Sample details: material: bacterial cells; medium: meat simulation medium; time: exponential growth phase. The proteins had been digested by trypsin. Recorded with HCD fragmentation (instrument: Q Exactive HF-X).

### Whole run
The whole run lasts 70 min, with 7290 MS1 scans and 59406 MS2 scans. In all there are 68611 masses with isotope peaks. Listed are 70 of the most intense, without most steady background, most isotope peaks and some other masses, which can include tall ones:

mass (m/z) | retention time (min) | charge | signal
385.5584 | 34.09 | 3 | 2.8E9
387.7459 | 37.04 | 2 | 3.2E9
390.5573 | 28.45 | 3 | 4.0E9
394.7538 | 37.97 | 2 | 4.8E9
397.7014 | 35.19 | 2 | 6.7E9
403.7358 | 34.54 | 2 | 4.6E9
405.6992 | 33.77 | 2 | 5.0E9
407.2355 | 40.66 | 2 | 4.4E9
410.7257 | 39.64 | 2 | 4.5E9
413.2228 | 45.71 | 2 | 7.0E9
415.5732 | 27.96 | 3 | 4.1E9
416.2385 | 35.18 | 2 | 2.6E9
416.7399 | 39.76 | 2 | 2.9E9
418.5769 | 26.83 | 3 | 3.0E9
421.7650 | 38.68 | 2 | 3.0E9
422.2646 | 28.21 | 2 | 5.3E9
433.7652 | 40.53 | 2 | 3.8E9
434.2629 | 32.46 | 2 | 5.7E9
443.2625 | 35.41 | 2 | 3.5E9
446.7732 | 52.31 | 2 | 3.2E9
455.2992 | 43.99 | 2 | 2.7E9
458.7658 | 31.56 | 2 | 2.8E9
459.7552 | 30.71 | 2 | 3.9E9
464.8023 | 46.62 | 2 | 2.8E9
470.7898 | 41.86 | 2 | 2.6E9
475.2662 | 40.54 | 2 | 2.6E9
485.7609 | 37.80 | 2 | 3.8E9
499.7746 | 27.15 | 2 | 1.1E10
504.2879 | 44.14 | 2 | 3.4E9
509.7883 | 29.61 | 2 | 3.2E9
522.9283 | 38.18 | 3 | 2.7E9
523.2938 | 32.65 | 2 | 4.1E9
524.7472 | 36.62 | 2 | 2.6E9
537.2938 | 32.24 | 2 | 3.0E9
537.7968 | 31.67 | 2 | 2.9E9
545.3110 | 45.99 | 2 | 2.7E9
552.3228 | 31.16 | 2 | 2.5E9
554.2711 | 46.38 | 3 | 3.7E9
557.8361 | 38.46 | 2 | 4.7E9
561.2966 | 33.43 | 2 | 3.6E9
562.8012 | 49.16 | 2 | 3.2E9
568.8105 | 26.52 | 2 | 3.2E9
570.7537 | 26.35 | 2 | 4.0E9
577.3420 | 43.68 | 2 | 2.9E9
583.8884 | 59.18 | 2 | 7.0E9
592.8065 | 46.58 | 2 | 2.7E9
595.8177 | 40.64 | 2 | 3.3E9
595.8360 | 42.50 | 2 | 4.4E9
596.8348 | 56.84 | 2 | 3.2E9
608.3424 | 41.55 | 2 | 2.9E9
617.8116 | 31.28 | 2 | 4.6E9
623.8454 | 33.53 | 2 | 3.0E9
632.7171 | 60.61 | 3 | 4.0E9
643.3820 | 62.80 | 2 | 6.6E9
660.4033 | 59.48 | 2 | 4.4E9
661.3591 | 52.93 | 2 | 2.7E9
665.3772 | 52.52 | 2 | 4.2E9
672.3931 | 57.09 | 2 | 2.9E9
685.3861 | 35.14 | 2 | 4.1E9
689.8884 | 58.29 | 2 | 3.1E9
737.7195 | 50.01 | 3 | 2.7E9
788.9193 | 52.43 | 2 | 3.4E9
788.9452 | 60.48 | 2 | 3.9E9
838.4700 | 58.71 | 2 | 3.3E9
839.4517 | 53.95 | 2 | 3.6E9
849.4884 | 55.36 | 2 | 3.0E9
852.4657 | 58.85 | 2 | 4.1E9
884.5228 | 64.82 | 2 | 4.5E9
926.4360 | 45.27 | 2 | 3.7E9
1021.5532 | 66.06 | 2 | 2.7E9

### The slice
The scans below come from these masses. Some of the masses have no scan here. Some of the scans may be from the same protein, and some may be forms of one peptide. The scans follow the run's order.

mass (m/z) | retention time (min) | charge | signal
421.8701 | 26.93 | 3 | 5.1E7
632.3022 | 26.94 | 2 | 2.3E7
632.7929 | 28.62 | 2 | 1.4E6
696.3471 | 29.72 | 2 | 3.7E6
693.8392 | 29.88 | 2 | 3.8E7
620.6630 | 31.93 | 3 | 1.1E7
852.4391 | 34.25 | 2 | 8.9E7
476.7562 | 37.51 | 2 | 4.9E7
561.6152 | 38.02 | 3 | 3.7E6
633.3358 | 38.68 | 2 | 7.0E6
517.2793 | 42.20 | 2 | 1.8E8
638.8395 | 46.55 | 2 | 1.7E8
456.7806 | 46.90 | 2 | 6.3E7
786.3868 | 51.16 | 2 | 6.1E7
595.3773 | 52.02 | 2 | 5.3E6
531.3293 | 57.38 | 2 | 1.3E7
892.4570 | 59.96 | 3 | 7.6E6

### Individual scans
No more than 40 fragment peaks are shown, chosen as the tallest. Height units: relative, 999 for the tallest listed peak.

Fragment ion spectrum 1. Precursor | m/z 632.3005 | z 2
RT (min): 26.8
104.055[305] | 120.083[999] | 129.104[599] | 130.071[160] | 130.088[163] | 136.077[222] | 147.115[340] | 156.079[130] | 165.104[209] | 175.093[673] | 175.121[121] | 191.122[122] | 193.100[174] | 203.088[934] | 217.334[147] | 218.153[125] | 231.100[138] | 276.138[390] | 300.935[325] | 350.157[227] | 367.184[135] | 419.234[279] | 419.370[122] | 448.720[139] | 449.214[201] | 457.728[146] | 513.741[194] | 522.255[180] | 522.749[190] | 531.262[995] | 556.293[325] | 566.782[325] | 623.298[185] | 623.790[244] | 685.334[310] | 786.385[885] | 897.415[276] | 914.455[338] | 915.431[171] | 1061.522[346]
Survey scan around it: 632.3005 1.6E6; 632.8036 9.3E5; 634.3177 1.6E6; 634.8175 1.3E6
Proposed sequence: MAFQTEHSNAK
Probability: 99%
From: Phage major tail protein, TP901-1 family (BTBSAS_20276, A0A1D2KIC1)
Peak assignments: 104.055 is imm(M), 120.083 is imm(F), 129.104 is y1-H2O, 130.088 is y1-NH3, 147.115 is y1, 175.093 is a2, 203.088 is b2, 218.153 is y2, 231.100 is int. TE, 276.138 is int. FQ, 350.157 is b3, 419.234 is y4, 448.720 is y8-H2O++, 449.214 is y8-NH3++, 457.728 is y8++, 522.255 is y9-H2O++, 522.749 is y9-NH3++, 531.262 is y9++, 556.293 is y5, 566.782 is y10++, 623.298 is precursor-H2O++, 623.790 is precursor-NH3++, 685.334 is y6, 786.385 is y7, 897.415 is y8-NH3, 914.455 is y8, 1061.522 is y9

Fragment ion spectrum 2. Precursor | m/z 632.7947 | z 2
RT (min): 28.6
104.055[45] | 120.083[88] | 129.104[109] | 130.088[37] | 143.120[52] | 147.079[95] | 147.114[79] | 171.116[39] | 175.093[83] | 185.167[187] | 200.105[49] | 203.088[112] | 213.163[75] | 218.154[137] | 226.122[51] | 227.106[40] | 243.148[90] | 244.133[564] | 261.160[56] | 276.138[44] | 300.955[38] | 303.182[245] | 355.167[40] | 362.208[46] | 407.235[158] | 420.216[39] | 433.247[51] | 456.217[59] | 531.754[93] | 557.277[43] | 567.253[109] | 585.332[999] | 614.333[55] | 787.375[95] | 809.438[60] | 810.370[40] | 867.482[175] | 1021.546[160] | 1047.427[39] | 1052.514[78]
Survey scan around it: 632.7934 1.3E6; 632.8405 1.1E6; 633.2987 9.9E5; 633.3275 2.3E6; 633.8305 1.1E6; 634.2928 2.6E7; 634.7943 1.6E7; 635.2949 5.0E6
Against scan 1, this peptide measures about 0.99 Da heavier. The peaks in common include that scan's b2, y1 and y2. Moved by the same mass, divided by the ion's charge: that scan's y4 to 420.216, y5 to 557.277, y7 to 787.375, y9++ to 531.754.
Proposed sequence: MAFQTEHSN[Deamidated]AK
Probability: 98%
From: Phage major tail protein, TP901-1 family (BTBSAS_20276, A0A1D2KIC1)
Peak assignments: 104.055 is imm(M), 120.083 is imm(F), 129.104 is y1-H2O, 130.088 is y1-NH3, 147.114 is y1, 175.093 is a2, 203.088 is b2, 218.154 is y2, 420.216 is y4, 531.754 is y9++, 557.277 is y5, 787.375 is y7, 1047.427 is b9

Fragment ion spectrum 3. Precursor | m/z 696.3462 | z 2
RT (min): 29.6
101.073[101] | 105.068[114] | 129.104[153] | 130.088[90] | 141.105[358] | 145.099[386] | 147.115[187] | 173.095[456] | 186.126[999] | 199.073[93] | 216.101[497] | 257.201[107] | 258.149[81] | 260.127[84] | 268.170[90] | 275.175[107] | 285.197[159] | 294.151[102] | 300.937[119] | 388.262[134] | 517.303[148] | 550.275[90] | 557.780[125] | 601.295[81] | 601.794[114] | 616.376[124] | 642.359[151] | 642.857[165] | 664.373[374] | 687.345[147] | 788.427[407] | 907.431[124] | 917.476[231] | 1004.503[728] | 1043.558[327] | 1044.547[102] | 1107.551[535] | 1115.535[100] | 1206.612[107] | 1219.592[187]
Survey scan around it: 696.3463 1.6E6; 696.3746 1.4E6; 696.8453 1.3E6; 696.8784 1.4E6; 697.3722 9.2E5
Proposed sequence: TASQSEGDVELQK
Probability: 99%
From: ATP-dependent Clp protease ATP-binding subunit ClpX (clpX, A0A1D2K6L5)
Peak assignments: 101.073 is imm(Q), 129.104 is y1-H2O, 130.088 is y1-NH3, 145.099 is a2, 147.115 is y1, 173.095 is b2, 216.101 is int. SQ, 258.149 is y2-NH3, 260.127 is b3, 275.175 is y2, 388.262 is y3, 517.303 is y4, 557.780 is y10-H2O++, 601.295 is y11-H2O++, 601.794 is y11-NH3++, 616.376 is y5, 687.345 is precursor-H2O++, 788.427 is y7, 917.476 is y8, 1004.503 is y9, 1115.535 is y10-NH3, 1219.592 is y11

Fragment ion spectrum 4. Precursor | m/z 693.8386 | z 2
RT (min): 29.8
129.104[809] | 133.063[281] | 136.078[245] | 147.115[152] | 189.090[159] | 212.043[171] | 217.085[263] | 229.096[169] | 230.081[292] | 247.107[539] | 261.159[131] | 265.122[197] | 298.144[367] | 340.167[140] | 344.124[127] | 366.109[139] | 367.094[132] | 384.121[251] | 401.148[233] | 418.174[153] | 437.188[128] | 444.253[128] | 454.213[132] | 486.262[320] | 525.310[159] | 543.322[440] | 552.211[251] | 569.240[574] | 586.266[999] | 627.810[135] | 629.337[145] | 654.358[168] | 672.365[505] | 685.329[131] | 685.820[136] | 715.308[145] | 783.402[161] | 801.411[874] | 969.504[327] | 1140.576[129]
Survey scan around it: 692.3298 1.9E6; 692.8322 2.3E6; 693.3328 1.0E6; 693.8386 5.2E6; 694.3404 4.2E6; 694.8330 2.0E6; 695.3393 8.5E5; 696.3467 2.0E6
Proposed sequence: DTVKVEEPAGNNN
Probability: 99%
From: Phage major tail protein, TP901-1 family (BTBSAS_20276, A0A1D2KIC1)
Peak assignments: 133.063 is y1, 189.090 is a2, 217.085 is b2, 229.096 is y2-H2O, 230.081 is y2-NH3, 247.107 is y2, 298.144 is b3-H2O, 340.167 is int. PAGN, 344.124 is y3-NH3, 401.148 is y4-NH3, 418.174 is y4, 444.253 is b4, 454.213 is int. PAGNN, 486.262 is int. KVEE, 525.310 is b5-H2O, 543.322 is b5, 569.240 is y6-NH3, 586.266 is y6, 627.810 is b12++, 654.358 is b6-H2O, 672.365 is b6, 685.329 is precursor-NH3++, 715.308 is y7, 783.402 is b7-H2O, 801.411 is b7, 969.504 is b9, 1140.576 is b11

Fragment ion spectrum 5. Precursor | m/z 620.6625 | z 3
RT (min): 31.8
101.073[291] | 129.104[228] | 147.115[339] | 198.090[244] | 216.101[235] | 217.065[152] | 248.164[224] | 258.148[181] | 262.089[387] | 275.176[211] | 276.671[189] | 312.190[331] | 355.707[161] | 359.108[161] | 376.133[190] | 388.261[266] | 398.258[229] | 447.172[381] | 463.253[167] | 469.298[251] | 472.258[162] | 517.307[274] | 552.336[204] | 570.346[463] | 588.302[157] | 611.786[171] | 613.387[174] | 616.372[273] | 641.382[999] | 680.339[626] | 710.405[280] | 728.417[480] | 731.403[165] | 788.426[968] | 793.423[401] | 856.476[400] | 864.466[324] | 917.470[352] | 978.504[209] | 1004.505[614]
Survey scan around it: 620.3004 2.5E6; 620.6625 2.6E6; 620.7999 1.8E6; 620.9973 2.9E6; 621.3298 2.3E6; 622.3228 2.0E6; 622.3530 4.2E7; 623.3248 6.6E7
Compared with scan 3, this peptide measures about 468.29 Da heavier. Shared peaks include that scan's y1, y2, y3, y4, y5, y7, y8 and y9. Moved by the same mass: scan 3's b2 to 641.382 (b6 here), b3 to 728.417 (b7 here).
Proposed sequence: RIQATASQSEGDVELQK
Probability: 99%
From: ATP-dependent Clp protease ATP-binding subunit ClpX (clpX, A0A1D2K6L5)
Peak assignments: 101.073 is imm(Q), 129.104 is y1-H2O, 147.115 is y1, 198.090 is int. SQ-H2O, 216.101 is int. SQ, 258.148 is y2-NH3, 275.176 is y2, 276.671 is b5-H2O++, 312.190 is b6-H2O++, 355.707 is b7-H2O++, 388.261 is y3, 398.258 is b3, 463.253 is b9-H2O++, 469.298 is b4, 472.258 is b9++, 517.307 is y4, 552.336 is b5-H2O, 570.346 is b5, 613.387 is a6, 616.372 is y5, 641.382 is b6, 710.405 is b7-H2O, 728.417 is b7, 731.403 is y6, 788.426 is y7, 856.476 is b8, 917.470 is y8, 1004.505 is y9
Probably mixed in: M[Oxidation]NNALGM[Oxidation]VETK, 2+, precursor 620.30. Ions: 248.164 is y2, 262.089 is b2, 376.133 is b3, 447.172 is b4, 680.339 is y6, 793.423 is y7, 864.466 is y8, 978.504 is y9

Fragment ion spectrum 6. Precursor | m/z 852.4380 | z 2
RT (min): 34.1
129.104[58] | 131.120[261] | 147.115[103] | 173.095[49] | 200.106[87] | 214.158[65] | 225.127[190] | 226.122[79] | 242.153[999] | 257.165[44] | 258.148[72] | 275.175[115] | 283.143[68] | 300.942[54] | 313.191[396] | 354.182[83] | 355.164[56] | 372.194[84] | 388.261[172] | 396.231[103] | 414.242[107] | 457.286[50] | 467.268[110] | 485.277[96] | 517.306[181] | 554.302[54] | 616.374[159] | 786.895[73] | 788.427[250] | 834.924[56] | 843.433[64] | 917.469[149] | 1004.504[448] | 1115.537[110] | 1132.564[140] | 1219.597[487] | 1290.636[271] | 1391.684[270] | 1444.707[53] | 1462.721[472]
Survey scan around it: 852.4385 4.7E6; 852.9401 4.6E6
Against scan 5, the neutral mass is about 156.10 Da lighter. Recurring here: scan 5's y1, y2, y3, y4, y5, y7, y8 and y9. Moved by the same mass: scan 5's b3 to 242.153 (b2 here), b4 to 313.191 (b3 here), b5 to 414.242 (b4 here), b6 to 485.277 (b5 here).
Proposed sequence: IQATASQSEGDVELQK
Probability: 99%
From: ATP-dependent Clp protease ATP-binding subunit ClpX (clpX, A0A1D2K6L5)
Peak assignments: 129.104 is y1-H2O, 147.115 is y1, 173.095 is int. AT, 200.106 is int. QA, 214.158 is a2, 225.127 is b2-NH3, 242.153 is b2, 257.165 is y2-H2O, 258.148 is y2-NH3, 275.175 is y2, 313.191 is b3, 372.194 is int. QATA, 388.261 is y3, 396.231 is b4-H2O, 414.242 is b4, 457.286 is a5, 467.268 is b5-H2O, 485.277 is b5, 517.306 is y4, 554.302 is b6-H2O, 616.374 is y5, 786.895 is y15-H2O++, 788.427 is y7, 843.433 is precursor-H2O++, 917.469 is y8, 1004.504 is y9, 1115.537 is y10-NH3, 1132.564 is y10, 1219.597 is y11, 1290.636 is y12, 1391.684 is y13, 1444.707 is y14-H2O, 1462.721 is y14

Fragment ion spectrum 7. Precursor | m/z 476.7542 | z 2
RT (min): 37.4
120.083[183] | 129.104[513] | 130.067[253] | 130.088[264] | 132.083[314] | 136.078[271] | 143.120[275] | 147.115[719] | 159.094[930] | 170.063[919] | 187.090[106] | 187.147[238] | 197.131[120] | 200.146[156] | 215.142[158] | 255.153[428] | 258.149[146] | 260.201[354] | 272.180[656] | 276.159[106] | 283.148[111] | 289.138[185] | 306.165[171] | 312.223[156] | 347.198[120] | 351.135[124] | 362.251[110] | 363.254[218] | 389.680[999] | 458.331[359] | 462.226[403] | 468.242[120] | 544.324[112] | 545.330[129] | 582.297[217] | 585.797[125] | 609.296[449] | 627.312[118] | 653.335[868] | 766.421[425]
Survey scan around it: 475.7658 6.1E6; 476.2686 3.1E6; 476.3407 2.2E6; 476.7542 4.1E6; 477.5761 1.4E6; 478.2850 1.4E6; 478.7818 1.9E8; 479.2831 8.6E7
Proposed sequence: WLAANSYK
Probability: 99%
From: D-alanyl-D-alanine carboxypeptidase lipoprotein (ldcB, A0A2X0QBS9)
Peak assignments: 130.088 is y1-NH3, 136.078 is imm(Y), 147.115 is y1, 159.094 is imm(W), 272.180 is a2, 468.242 is precursor-NH3++, 582.297 is y5, 653.335 is y6, 766.421 is y7

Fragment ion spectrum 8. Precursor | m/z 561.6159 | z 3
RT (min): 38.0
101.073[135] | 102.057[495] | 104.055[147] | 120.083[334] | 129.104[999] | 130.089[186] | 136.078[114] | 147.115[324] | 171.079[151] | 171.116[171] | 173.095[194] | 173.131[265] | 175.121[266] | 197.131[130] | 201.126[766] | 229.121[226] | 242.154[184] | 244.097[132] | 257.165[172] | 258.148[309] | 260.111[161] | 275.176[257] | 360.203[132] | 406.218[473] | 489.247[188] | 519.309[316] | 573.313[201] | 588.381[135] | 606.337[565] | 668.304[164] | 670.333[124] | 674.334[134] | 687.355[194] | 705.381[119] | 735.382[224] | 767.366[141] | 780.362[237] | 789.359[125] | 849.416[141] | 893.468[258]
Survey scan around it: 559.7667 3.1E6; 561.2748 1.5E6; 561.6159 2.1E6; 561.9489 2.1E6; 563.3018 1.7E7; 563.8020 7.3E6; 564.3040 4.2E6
Proposed sequence: ESVKFNENESLMQK
Probability: 90%
From: ATP-dependent Clp protease ATP-binding subunit ClpX (clpX, A0A1D2K6L5)
Peak assignments: 101.073 is imm(Q), 102.057 is a1, 104.055 is imm(M), 120.083 is imm(F), 129.104 is y1-H2O, 130.089 is y1-NH3, 147.115 is y1, 257.165 is y2-H2O, 258.148 is y2-NH3, 275.176 is y2, 406.218 is y3, 519.309 is y4, 573.313 is b5-H2O, 606.337 is y5, 687.355 is b6-H2O, 735.382 is y6
Probably mixed in: EEHIAAEIDNAENAR, 3+, precursor 561.27. Ions: 175.121 is y1, 360.203 is y3, 489.247 is y4, 674.334 is y6, 780.362 is b7, 789.359 is y7

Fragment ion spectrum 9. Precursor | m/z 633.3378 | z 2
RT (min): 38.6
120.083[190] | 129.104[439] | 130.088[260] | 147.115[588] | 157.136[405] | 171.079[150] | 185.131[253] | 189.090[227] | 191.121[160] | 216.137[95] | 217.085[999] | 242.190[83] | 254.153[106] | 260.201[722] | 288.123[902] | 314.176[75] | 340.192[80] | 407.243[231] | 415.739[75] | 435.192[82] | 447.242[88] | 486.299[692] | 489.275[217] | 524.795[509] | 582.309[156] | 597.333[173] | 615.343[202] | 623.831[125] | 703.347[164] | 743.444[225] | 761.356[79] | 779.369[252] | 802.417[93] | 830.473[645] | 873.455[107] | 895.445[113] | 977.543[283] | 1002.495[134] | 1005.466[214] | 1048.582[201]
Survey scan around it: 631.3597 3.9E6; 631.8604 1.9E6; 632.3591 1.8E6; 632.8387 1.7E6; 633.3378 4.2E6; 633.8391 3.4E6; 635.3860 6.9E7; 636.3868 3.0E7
Proposed sequence: no reliable match

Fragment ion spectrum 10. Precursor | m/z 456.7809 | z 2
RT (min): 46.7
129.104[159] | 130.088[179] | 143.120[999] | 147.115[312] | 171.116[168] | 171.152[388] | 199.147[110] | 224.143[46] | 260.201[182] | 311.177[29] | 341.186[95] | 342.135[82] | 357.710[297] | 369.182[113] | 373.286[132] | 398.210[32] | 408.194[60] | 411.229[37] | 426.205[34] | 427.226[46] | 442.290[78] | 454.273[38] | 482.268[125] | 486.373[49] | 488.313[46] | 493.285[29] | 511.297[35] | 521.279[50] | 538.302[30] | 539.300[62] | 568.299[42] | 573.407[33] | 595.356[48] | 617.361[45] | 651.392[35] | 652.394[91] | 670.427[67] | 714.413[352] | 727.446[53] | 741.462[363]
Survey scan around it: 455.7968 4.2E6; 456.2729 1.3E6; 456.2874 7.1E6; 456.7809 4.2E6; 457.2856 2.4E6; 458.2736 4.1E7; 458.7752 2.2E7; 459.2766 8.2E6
Proposed sequence: VVPEDLLK
Probability: 99%
From: ATP-dependent Clp protease ATP-binding subunit ClpX (clpX, A0A1D2K6L5)
Peak assignments: 129.104 is y1-H2O, 130.088 is y1-NH3, 147.115 is y1, 171.152 is a2, 199.147 is b2, 260.201 is y2, 342.135 is int. PED, 357.710 is y6++, 373.286 is y3, 488.313 is y4, 617.361 is y5, 714.413 is y6

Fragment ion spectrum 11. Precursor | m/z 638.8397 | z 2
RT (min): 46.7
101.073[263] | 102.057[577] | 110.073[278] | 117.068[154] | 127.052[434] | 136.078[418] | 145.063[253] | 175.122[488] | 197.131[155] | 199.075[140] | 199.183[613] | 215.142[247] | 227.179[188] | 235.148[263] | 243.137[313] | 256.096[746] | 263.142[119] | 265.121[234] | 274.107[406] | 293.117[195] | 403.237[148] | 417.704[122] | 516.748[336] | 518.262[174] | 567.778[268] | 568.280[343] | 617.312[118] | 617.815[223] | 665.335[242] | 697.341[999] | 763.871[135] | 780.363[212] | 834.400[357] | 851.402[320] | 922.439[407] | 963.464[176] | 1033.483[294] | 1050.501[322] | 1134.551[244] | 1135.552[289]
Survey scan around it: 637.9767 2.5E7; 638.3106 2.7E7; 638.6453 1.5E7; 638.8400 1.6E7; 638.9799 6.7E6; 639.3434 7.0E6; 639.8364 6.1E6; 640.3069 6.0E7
Proposed sequence: LIQAADFDVER
Probability: 99%
From: ATP-dependent Clp protease ATP-binding subunit ClpX (clpX, A0A1D2K6L5)
Peak assignments: 101.073 is imm(Q), 102.057 is imm(E), 175.122 is y1, 199.183 is a2, 227.179 is b2, 403.237 is y3, 516.748 is y9-H2O++, 518.262 is y4, 665.335 is y5, 780.363 is y6, 851.402 is y7, 922.439 is y8, 1033.483 is y9-NH3, 1050.501 is y9
Probably mixed in: GSELEYVTAQHPFYDR, 3+, precursor 637.98. Ions: 145.063 is b2, 274.107 is b3, 697.341 is y5, 834.400 is y6, 1134.551 is y9

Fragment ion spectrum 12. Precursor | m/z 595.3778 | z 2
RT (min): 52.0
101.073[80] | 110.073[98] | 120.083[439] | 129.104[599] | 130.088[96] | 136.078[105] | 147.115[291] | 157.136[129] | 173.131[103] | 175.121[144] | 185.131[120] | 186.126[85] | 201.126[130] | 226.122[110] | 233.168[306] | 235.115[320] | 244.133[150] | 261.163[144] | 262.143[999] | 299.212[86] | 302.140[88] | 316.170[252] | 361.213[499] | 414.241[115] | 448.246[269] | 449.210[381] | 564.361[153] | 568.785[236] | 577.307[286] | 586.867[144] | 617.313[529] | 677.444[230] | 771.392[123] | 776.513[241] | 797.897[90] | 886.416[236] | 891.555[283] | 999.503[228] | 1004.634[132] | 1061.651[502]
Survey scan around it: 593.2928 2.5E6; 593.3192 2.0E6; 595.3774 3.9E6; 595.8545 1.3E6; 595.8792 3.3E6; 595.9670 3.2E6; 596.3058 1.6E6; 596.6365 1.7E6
Proposed sequence: KGIDVILLYR
Probability: 99%
From: Phage major tail protein, TP901-1 family (BTBSAS_20276, A0A1D2KIC1)
Peak assignments: 136.078 is imm(Y), 175.121 is y1, 186.126 is b2, 299.212 is b3, 414.241 is b4, 564.361 is y4, 586.867 is precursor-NH3++, 677.444 is y5, 776.513 is y6, 1004.634 is y8, 1061.651 is y9

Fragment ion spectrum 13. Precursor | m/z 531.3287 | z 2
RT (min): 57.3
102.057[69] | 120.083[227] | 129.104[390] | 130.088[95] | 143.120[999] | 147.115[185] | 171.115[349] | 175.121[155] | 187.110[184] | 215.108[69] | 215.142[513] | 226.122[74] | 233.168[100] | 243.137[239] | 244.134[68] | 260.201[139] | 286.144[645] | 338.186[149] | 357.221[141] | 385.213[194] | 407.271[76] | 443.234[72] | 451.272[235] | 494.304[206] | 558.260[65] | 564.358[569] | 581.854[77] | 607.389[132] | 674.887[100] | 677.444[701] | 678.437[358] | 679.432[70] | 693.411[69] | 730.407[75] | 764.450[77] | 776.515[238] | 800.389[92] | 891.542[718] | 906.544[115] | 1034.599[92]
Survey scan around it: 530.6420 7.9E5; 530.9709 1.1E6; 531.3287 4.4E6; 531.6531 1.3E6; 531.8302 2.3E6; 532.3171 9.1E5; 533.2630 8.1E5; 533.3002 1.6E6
Relative to scan 12, this peptide measures about 128.10 Da lighter. Recurring here: scan 12's y1, y4, y5 and y6. Moved by the same mass: that scan's b3 to 171.115 (b2 here), b4 to 286.144 (b3 here).
Proposed sequence: GIDVILLYR
Probability: 99%
From: Phage major tail protein, TP901-1 family (BTBSAS_20276, A0A1D2KIC1)
Peak assignments: 143.120 is a2, 171.115 is b2, 175.121 is y1, 187.110 is int. DV-CO, 215.108 is int. DV, 286.144 is b3, 338.186 is y2, 357.221 is a4, 385.213 is b4, 451.272 is y3, 494.304 is y8-NH3++, 564.358 is y4, 677.444 is y5, 776.515 is y6, 891.542 is y7

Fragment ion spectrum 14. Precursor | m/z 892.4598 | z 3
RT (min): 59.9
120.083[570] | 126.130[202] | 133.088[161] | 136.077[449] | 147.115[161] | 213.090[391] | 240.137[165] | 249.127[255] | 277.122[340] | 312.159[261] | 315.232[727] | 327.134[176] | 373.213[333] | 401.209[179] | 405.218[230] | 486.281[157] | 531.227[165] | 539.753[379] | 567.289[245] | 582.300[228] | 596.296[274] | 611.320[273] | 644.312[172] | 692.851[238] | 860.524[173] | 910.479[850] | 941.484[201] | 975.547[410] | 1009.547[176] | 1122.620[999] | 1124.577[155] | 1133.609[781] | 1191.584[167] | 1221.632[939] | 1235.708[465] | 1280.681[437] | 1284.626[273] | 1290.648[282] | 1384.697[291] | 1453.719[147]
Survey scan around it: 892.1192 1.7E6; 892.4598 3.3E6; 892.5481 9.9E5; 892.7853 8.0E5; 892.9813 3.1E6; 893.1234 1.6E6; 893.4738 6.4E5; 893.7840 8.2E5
Proposed sequence: FPDKYTPNDLVYPDVPFVFGSEK at M+1
Probability: 90%
From: D-alanyl-D-alanine carboxypeptidase lipoprotein (ldcB, A0A2X0QBS9)
Peak assignments: 120.083 is imm(F), 136.077 is imm(Y), 147.115 is y1, 213.090 is int. PD, 312.159 is int. PDV, 327.134 is int. PND, 539.753 is b9++, 567.289 is y5, 596.296 is b10++, 611.320 is y11++, 692.851 is y12++, 910.479 is y8, 1009.547 is y9, 1124.577 is y10, 1191.584 is b10, 1221.632 is y11, 1290.648 is b11, 1384.697 is y12, 1453.719 is b12

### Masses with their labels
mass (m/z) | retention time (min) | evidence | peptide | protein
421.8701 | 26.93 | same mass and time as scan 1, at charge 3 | MAFQTEHSNAK | Phage major tail protein, TP901-1 family (A0A1D2KIC1)
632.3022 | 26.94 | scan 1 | MAFQTEHSNAK | Phage major tail protein, TP901-1 family (A0A1D2KIC1)
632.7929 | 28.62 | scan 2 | MAFQTEHSN[Deamidated]AK | Phage major tail protein, TP901-1 family (A0A1D2KIC1)
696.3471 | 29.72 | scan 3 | TASQSEGDVELQK | clpX
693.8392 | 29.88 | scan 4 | DTVKVEEPAGNNN | Phage major tail protein, TP901-1 family (A0A1D2KIC1)
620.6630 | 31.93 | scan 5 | RIQATASQSEGDVELQK | clpX
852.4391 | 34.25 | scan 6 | IQATASQSEGDVELQK | clpX
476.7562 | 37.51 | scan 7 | WLAANSYK | ldcB
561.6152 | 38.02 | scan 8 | ESVKFNENESLMQK | clpX
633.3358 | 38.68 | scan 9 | unknown | -
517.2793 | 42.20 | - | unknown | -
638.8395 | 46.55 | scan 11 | LIQAADFDVER | clpX
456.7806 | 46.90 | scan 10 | VVPEDLLK | clpX
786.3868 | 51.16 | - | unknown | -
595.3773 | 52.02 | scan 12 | KGIDVILLYR | Phage major tail protein, TP901-1 family (A0A1D2KIC1)
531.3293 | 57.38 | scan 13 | GIDVILLYR | Phage major tail protein, TP901-1 family (A0A1D2KIC1)
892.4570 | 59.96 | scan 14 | FPDKYTPNDLVYPDVPFVFGSEK at M+1 | ldcB

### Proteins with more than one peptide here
- Scans 1, 2, 4, 12 and 13: 4 peptides of Phage major tail protein, TP901-1 family (BTBSAS_20276, A0A1D2KIC1). These scans cover residues 6-15, 28-38 and 162-174 of its 174 residues.
- Scans 3, 5, 6, 8, 10 and 11: 6 peptides of ATP-dependent Clp protease ATP-binding subunit ClpX (clpX, A0A1D2K6L5). These scans cover residues 95-111, 164-174 and 271-292 of its 417 residues.
- Scans 7 and 14: 2 peptides of D-alanyl-D-alanine carboxypeptidase lipoprotein (ldcB, A0A2X0QBS9). These scans cover residues 80-102 and 199-206 of its 261 residues.